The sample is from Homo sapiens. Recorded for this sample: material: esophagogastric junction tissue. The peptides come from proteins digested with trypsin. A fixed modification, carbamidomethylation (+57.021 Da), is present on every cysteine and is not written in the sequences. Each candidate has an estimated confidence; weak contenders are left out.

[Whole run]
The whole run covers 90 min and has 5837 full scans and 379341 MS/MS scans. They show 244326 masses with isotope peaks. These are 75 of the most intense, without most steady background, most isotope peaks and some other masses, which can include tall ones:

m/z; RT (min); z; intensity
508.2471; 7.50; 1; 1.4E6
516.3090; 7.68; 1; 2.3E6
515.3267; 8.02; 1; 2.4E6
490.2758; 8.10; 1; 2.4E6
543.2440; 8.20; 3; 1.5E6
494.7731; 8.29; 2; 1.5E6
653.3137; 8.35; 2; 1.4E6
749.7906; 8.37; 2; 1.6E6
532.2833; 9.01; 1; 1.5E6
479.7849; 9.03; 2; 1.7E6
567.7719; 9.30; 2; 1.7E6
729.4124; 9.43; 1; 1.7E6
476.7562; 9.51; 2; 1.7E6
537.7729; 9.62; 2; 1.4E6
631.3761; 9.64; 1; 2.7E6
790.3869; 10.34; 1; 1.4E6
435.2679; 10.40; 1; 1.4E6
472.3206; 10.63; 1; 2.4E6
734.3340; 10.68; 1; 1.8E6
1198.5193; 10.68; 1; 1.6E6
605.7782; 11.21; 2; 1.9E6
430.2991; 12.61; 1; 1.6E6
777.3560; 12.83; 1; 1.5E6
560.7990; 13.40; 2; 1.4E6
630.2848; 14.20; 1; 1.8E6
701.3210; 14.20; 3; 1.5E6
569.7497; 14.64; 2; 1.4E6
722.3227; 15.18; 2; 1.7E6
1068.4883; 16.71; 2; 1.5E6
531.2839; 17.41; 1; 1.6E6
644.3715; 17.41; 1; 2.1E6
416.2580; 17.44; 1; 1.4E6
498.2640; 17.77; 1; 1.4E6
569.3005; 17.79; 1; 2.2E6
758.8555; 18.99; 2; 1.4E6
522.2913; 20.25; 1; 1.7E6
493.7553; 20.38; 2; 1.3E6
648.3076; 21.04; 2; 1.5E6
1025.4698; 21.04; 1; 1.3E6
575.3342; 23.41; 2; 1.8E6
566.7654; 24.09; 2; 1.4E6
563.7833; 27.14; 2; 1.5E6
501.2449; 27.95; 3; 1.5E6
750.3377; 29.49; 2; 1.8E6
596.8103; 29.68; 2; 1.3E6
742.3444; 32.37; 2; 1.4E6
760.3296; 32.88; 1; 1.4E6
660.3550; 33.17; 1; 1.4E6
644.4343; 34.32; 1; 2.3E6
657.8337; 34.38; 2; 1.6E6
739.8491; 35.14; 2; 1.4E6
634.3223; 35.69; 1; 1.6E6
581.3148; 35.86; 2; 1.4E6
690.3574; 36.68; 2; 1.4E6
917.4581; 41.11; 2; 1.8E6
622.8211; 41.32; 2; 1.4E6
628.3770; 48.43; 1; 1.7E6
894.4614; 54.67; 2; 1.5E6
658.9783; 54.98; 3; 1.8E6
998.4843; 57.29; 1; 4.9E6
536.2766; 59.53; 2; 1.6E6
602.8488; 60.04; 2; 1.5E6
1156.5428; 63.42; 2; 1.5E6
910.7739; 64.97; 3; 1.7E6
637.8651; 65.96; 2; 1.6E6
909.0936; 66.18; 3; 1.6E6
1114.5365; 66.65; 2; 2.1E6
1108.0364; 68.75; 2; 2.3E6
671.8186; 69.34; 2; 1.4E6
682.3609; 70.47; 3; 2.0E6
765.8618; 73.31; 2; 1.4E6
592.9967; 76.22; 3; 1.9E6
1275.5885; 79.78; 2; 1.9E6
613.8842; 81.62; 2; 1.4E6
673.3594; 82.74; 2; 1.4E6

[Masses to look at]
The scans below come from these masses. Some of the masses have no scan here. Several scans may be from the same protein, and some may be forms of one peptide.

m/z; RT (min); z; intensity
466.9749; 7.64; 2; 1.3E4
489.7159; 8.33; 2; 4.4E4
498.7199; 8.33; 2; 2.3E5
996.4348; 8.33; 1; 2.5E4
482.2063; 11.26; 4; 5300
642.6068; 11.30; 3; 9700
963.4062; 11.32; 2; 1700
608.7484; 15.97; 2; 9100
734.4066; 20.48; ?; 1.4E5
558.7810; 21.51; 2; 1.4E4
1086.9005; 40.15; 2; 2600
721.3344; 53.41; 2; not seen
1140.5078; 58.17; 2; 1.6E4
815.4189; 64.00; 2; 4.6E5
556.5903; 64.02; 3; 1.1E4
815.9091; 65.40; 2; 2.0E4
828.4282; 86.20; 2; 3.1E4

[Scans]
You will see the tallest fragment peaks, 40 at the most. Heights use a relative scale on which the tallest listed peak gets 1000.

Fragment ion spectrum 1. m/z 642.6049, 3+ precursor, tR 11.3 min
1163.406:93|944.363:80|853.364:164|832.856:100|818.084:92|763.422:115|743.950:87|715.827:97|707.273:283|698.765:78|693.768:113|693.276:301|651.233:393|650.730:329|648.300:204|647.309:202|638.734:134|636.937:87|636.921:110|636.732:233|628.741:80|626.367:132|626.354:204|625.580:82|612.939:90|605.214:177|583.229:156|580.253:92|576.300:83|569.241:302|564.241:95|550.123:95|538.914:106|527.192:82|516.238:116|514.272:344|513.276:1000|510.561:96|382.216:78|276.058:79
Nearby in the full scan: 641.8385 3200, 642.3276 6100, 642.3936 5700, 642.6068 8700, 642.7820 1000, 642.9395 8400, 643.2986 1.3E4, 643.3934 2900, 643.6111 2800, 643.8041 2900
Top candidate: GYCDHGGQCQHLPSGPR (confidence 90%)
From: Mucin-4 (MUC4, Q99102)
Fragment annotation:
513.276: y5
626.367: y6
763.422: y7
382.216: y7^2
647.309: y12^2
715.827: y13^2
853.364: y15^2
1163.406: b10
650.730: b11^2
707.273: b12^2
698.765: b12-NH3^2
636.937: prec-NH3^3
651.233: b11^2+i

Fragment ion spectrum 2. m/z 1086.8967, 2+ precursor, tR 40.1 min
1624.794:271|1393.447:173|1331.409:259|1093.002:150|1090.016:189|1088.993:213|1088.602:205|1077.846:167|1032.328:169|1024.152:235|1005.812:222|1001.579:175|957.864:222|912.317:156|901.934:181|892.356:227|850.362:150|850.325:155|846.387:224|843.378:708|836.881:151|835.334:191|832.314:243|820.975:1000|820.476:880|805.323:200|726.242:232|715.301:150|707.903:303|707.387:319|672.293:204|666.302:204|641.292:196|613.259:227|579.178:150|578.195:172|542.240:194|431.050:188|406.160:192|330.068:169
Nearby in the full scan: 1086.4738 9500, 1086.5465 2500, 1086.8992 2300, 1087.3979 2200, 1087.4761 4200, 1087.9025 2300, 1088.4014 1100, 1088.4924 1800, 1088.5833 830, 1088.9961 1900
Top candidate: YCEGSEDACEEPCFPSVH (confidence 60%); alternatively none of these (confidence 40%)
From: Mucin-4 (MUC4, Q99102), if the peptide is right
Fragment annotation:
843.378: y7
832.314: y14^2
726.242: b6
912.317: b8
542.240: y9-H2O^2
579.178: b5-H2O

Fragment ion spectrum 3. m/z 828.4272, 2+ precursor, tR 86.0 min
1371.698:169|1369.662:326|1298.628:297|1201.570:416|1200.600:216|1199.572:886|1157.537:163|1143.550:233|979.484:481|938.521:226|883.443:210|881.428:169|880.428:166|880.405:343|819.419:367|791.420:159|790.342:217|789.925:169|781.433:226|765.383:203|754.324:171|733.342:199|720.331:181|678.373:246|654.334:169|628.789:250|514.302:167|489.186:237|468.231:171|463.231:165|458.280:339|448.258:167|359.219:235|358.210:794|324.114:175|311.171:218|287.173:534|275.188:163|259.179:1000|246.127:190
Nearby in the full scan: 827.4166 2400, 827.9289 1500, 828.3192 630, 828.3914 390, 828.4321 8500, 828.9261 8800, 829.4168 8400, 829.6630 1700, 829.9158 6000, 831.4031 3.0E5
Top candidate: [Delta:H(2)C(2)]-FIAVGYVDDTQFVR (confidence 85%); alternatively none of these (confidence 15%)
From: HLA class I histocompatibility antigen, A alpha chain (HLA-A, P04439)
Fragment annotation:
765.383: y6
880.405: y7
979.484: y8
1199.572: y10
1298.628: y11
1369.662: y12
287.173: b2
358.210: b3
514.302: b5
259.179: a2
819.419: prec-H2O^2

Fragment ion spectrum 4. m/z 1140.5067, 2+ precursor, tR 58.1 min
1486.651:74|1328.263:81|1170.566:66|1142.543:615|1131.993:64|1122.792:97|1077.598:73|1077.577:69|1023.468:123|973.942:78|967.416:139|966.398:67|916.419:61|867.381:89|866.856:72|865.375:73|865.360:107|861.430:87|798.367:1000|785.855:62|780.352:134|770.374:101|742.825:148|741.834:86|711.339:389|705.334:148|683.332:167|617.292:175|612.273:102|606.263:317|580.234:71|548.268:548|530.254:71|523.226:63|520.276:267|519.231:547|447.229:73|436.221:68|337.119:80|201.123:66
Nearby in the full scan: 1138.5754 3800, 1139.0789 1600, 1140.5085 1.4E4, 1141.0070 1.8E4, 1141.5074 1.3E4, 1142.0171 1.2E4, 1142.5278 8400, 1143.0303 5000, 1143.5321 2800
Top candidate: GYDLVYSPQSGFTCVSPCSR (confidence 99%)
From: Mucin-4 (MUC4, Q99102)
Fragment annotation:
519.231: y4
606.263: y5
705.334: y6
865.360: y7
966.398: y8
741.834: y13^2
866.856: y15^2
916.419: y16^2
548.268: b5
711.339: b6
798.367: b7
1023.468: b9
530.254: b5-H2O
780.352: b7-H2O
520.276: a5
683.332: a6
1131.993: prec-NH3^2

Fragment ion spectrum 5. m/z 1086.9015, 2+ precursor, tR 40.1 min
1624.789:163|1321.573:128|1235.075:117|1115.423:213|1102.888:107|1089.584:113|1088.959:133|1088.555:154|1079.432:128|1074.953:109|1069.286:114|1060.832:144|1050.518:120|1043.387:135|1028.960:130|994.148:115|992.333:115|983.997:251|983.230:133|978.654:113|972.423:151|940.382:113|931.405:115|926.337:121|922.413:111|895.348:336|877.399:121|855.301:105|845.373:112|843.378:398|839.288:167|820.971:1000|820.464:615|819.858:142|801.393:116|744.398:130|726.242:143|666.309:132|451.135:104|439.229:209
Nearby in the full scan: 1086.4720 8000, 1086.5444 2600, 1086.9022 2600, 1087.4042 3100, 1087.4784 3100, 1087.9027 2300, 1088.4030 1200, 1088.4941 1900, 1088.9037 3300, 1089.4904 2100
Top candidate: YCEGSEDACEEPCFPSVH (confidence 60%); alternatively none of these (confidence 40%)
From: Mucin-4 (MUC4, Q99102), if the peptide is right
Fragment annotation:
439.229: y4
843.378: y7
972.423: y8
726.242: b6

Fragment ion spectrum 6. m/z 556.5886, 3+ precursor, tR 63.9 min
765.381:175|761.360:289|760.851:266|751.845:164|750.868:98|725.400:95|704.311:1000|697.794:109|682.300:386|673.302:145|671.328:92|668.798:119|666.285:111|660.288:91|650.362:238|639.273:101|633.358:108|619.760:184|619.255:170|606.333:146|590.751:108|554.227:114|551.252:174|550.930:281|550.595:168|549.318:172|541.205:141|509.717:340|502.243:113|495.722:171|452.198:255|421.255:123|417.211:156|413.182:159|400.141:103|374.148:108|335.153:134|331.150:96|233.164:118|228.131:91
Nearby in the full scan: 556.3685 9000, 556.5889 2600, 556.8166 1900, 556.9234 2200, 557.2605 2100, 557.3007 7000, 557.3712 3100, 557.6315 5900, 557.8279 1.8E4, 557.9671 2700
Top candidate: FIAVGYVDDTQFVR with a calcium ion in place of two protons (+37.947 Da); the site is not settled (confidence 90%)
From: HLA class I histocompatibility antigen, A alpha chain (HLA-A, P04439)
Fragment annotation:
421.255: y3
549.318: y4
650.362: y5
765.381: y6
590.751: y9^2
619.255: y10^2
668.798: y11^2
704.311: y12^2
760.851: y13^2
660.288: y11-NH3^2
751.845: y13-H2O^2
233.164: a2
550.595: prec-H2O^3
550.930: prec-NH3^3
619.760: y10^2+i

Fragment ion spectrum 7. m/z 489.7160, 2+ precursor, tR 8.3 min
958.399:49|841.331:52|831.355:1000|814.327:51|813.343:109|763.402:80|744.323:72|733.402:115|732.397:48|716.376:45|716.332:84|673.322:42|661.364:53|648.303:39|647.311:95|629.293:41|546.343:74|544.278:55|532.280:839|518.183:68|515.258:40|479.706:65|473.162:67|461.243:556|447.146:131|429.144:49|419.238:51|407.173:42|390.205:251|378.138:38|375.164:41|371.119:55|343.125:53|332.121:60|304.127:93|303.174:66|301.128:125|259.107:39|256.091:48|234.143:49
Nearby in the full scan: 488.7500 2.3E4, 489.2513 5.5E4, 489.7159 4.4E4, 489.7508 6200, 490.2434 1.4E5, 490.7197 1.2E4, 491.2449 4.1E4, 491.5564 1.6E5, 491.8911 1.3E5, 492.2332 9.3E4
Top candidate: FDSD[Dehydrated]AASQR (confidence 50%); alternatively FDS[Dehydrated]DAASQR (confidence 30%); alternatively FD[Dehydrated]SDAASQR (confidence 10%)
The doubt is over which residue is modified.
From: HLA class I histocompatibility antigen, A alpha chain (HLA-A, P04439)
Fragment annotation for the leading candidate:
303.174: y2
390.205: y3
461.243: y4
532.280: y5
629.293: y6
716.332: y7
831.355: y8
447.146: b4
518.183: b5
515.258: y5-NH3
813.343: y8-H2O
814.327: y8-NH3
407.173: y8-H2O^2
332.121: b3-H2O
256.091: internal SD[Dehydrated]A
371.119: internal DSD[Dehydrated]A

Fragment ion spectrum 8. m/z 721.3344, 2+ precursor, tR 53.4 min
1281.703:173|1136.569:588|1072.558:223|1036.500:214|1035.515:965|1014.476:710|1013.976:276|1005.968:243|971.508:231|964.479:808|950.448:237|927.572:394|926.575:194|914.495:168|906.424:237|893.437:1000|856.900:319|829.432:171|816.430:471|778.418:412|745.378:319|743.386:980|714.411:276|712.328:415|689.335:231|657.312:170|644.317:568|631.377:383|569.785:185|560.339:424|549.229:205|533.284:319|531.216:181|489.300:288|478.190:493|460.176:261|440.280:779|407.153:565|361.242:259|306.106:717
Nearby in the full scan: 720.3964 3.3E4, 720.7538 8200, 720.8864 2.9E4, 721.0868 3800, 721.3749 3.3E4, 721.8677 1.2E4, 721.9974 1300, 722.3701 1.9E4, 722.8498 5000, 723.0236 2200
Top candidate: SW[Dioxidation]TAADM[Oxidation]AAQITK (confidence 90%)
From: HLA class I histocompatibility antigen, A alpha chain (HLA-A, P04439) (or a close relative)
Fragment annotation:
361.242: y3
489.300: y4
560.339: y5
631.377: y6
778.418: y7
893.437: y8
964.479: y9
1035.515: y10
1136.569: y11
306.106: b2
407.153: b3
478.190: b4
549.229: b5
714.411: y7-CH4SO
971.508: y10-CH4SO
1072.558: y11-CH4SO
460.176: b4-H2O
531.216: b5-H2O
689.335: prec-CH4SO^2
712.328: prec-H2O^2

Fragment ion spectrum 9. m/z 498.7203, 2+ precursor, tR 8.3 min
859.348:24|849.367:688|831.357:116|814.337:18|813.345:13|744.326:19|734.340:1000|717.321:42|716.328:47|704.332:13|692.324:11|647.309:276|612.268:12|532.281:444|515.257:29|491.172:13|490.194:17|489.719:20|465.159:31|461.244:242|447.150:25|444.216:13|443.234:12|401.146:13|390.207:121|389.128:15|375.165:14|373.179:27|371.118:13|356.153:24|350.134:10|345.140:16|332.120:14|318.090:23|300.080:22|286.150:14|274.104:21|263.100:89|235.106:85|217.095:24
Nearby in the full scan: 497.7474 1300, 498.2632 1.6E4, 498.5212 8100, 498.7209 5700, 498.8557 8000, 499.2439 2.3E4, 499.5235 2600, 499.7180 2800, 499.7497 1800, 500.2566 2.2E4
Top candidate: FDSDAASQR (confidence 99%)
From: HLA class I histocompatibility antigen, A alpha chain (HLA-A, P04439)
Fragment annotation:
390.207: y3
461.244: y4
532.281: y5
647.309: y6
734.340: y7
849.367: y8
263.100: b2
350.134: b3
465.159: b4
286.150: y2-NH3
373.179: y3-NH3
443.234: y4-H2O
444.216: y4-NH3
515.257: y5-NH3
716.328: y7-H2O
717.321: y7-NH3
831.357: y8-H2O
332.120: b3-H2O
447.150: b4-H2O
235.106: a2
489.719: prec-H2O^2
274.104: internal SDA
300.080: internal DSD-H2O
318.090: internal DSD
345.140: internal SDAA
389.128: internal DSDA

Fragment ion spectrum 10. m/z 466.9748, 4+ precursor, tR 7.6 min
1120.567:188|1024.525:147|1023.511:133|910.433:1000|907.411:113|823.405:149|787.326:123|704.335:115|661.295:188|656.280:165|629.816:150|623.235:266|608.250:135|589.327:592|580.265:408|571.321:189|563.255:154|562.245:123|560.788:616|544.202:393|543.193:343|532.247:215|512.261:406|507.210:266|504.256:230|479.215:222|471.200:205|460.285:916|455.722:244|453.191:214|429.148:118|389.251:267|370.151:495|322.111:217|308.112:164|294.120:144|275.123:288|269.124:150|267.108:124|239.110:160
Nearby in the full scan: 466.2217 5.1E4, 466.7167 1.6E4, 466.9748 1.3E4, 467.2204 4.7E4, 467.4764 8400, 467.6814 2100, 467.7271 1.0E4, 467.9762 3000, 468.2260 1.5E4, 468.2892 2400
Top candidate: THMTHHPISD[Dehydrated]HEATLR (confidence 75%); alternatively THMTHHPIS[Dehydrated]DHEATLR (confidence 10%); alternatively none of these (confidence 15%)
The doubt is over which residue is modified.
From: HLA class I histocompatibility antigen, A alpha chain (HLA-A, P04439) (or a close relative)
Fragment annotation for the leading candidate:
389.251: y3
460.285: y4
589.327: y5
823.405: y7
910.433: y8
455.722: y8^2
1023.511: y9
512.261: y9^2
1120.567: y10
560.788: y10^2
239.110: b2
370.151: b3
471.200: b4
608.250: b5
571.321: y5-H2O
453.191: b4-H2O
580.265: a5
267.108: internal HE
275.123: internal HH
322.111: internal SD[Dehydrated]H
507.210: internal HMTH
532.247: internal PISD[Dehydrated]H
661.295: internal PISD[Dehydrated]HE

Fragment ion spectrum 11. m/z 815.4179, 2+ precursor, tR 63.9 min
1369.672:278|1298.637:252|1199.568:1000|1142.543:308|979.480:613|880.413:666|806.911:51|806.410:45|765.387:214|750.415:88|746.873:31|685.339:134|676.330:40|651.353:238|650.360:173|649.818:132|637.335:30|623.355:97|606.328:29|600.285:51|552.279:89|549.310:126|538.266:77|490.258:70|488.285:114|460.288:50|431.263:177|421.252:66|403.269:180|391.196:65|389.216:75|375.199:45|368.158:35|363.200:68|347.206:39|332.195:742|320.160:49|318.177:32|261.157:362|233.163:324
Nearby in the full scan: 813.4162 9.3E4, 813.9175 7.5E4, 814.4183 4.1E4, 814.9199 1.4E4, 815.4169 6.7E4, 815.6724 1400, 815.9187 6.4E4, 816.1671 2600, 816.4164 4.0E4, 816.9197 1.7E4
Compared with scan 3, this peptide measures about 26.02 Da lighter. Shared peaks include that scan's y6, y7, y8, y10, y11 and y12. Shifted by that mass: scan 3's b2 to 261.157, b3 to 332.195, b5 to 488.285.
Top candidate: FIAVGYVDDTQFVR (confidence 99%)
From: HLA class I histocompatibility antigen, A alpha chain (HLA-A, P04439)
Fragment annotation:
421.252: y3
549.310: y4
650.360: y5
765.387: y6
880.413: y7
979.480: y8
1142.543: y9
1199.568: y10
600.285: y10^2
1298.637: y11
649.818: y11^2
1369.672: y12
685.339: y12^2
261.157: b2
332.195: b3
431.263: b4
488.285: b5
651.353: b6
750.415: b7
676.330: y12-H2O^2
233.163: a2
403.269: a4
460.288: a5
623.355: a6
806.410: prec-H2O^2
806.911: prec-NH3^2
320.160: internal VGY
375.199: internal QFV
391.196: internal AVGY

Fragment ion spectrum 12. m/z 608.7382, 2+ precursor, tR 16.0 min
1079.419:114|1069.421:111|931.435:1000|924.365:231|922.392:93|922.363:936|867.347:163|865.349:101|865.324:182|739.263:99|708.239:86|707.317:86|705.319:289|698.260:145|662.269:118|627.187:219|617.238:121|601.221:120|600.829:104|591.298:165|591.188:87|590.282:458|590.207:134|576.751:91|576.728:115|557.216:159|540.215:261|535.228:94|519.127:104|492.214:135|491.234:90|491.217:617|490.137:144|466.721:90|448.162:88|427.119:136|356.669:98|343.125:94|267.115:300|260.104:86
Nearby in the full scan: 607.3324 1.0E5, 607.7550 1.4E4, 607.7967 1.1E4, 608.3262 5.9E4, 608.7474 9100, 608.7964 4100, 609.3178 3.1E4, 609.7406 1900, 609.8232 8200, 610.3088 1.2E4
Top candidate: MYGCDVGSDGR (confidence 99%)
From: HLA class I histocompatibility antigen, A alpha chain (HLA-A, P04439)
Fragment annotation:
491.217: y5
590.282: y6
705.319: y7
865.349: y8
922.363: y9
627.187: b5
708.239: b6-H2O
267.115: a2

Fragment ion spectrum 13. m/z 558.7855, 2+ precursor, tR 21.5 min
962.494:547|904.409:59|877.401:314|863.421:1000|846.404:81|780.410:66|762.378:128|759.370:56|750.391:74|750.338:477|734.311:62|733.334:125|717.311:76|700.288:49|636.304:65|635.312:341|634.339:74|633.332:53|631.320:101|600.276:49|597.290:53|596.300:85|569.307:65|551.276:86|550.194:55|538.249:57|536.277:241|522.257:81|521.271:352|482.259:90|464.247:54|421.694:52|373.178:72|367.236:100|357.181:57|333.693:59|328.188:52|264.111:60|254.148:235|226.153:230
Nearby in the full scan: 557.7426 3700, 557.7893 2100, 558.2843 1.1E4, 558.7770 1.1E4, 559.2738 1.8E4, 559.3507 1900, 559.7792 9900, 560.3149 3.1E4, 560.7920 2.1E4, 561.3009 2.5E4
Top candidate: GPVIDFLNNQ (confidence 55%); alternatively none of these (confidence 45%)
From: Mucin-4 (MUC4, Q99102), if the peptide is right
Fragment annotation:
635.312: y5
750.338: y6
863.421: y7
962.494: y8
254.148: b3
367.236: b4
482.259: b5
846.404: y7-NH3
464.247: b5-H2O
226.153: a3
328.188: internal VID

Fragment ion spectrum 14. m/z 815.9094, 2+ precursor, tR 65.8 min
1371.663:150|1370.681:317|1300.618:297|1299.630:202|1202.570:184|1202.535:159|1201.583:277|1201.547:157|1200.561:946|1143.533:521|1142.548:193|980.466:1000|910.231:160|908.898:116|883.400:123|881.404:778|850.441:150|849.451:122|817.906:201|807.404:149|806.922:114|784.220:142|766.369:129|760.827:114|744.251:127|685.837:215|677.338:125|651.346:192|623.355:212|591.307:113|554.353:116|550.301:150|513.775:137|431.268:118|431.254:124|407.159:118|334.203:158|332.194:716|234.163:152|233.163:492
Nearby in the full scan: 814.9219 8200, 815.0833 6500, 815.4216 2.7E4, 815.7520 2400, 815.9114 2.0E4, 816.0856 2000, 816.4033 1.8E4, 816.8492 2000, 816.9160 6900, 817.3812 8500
Against scan 11, this peptide measures about 0.98 Da heavier. Recurring here: scan 11's b3, b4 and b6. Shifted by that mass: scan 11's y4 to 550.301, y6 to 766.369, y7 to 881.404, y9 to 1143.533, y10 to 1200.561.
Top candidate: FIAVGYVDDTQ[Deamidated]FVR (confidence 95%)
From: HLA class I histocompatibility antigen, A alpha chain (HLA-A, P04439)
Fragment annotation:
550.301: y4
766.369: y6
881.404: y7
1143.533: y9
1200.561: y10
1299.630: y11
1370.681: y12
685.837: y12^2
332.194: b3
431.268: b4
651.346: b6
980.466: b9
233.163: a2
623.355: a6
807.404: prec-NH3^2

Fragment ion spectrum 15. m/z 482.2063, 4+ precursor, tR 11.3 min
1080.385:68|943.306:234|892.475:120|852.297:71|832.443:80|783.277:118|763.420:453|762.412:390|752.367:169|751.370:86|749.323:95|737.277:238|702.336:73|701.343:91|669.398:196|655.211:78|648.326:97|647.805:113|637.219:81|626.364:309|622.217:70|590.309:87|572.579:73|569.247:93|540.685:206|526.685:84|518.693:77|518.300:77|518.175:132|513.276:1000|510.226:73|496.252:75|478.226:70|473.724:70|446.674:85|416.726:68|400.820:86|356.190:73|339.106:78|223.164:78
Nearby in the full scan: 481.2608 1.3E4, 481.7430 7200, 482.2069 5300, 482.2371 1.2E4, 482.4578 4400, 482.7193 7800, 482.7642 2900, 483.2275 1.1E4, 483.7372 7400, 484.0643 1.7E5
Same neutral mass as scan 1, at another charge and at about the same time. Shared peaks include scan 1's y5, y6 and y7.
Top candidate: GYCDHGGQCQHLPSGPR (confidence 90%)
From: Mucin-4 (MUC4, Q99102)
Fragment annotation:
513.276: y5
626.364: y6
763.420: y7
569.247: y15^3
518.175: b9^2
496.252: y5-NH3

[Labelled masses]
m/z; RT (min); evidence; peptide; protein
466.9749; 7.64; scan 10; THMTHHPISD[Dehydrated]HEATLR (site uncertain); HLA-A (or a close relative)
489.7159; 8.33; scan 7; FDSD[Dehydrated]AASQR (site uncertain); HLA-A
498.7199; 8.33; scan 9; FDSDAASQR; HLA-A
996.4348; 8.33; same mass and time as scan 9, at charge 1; FDSDAASQR; HLA-A
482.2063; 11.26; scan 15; GYCDHGGQCQHLPSGPR; MUC4
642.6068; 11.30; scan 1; GYCDHGGQCQHLPSGPR; MUC4
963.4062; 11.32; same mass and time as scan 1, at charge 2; GYCDHGGQCQHLPSGPR; MUC4
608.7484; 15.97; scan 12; MYGCDVGSDGR; HLA-A
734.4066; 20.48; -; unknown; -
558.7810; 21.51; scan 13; GPVIDFLNNQ (uncertain); MUC4, if the peptide is right
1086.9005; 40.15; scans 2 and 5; YCEGSEDACEEPCFPSVH (uncertain); MUC4, if the peptide is right
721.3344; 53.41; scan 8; SW[Dioxidation]TAADM[Oxidation]AAQITK; HLA-A (or a close relative)
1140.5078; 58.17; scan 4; GYDLVYSPQSGFTCVSPCSR; MUC4
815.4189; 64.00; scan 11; FIAVGYVDDTQFVR; HLA-A
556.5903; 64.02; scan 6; FIAVGYVDDTQFVR, carrying a calcium ion in place of two protons (+37.947 Da) at an undetermined site; HLA-A
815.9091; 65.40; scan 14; FIAVGYVDDTQ[Deamidated]FVR; HLA-A
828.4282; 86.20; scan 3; [Delta:H(2)C(2)]-FIAVGYVDDTQFVR; HLA-A

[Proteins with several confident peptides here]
- Scans 1, 4 and 15: 2 peptides of Mucin-4 (MUC4, Q99102). These scans cover residues 5307-5343 of its 5412 residues. Scans 2, 5 and 13 may belong here too.
- Scans 3, 6, 7, 8, 9, 10, 11, 12 and 14: 5 peptides of HLA class I histocompatibility antigen, A alpha chain (HLA-A, P04439). These scans cover residues 46-68, 122-132, 156-168 and 211-226 of its 365 residues. 2 of the peptides could also come from a close relative.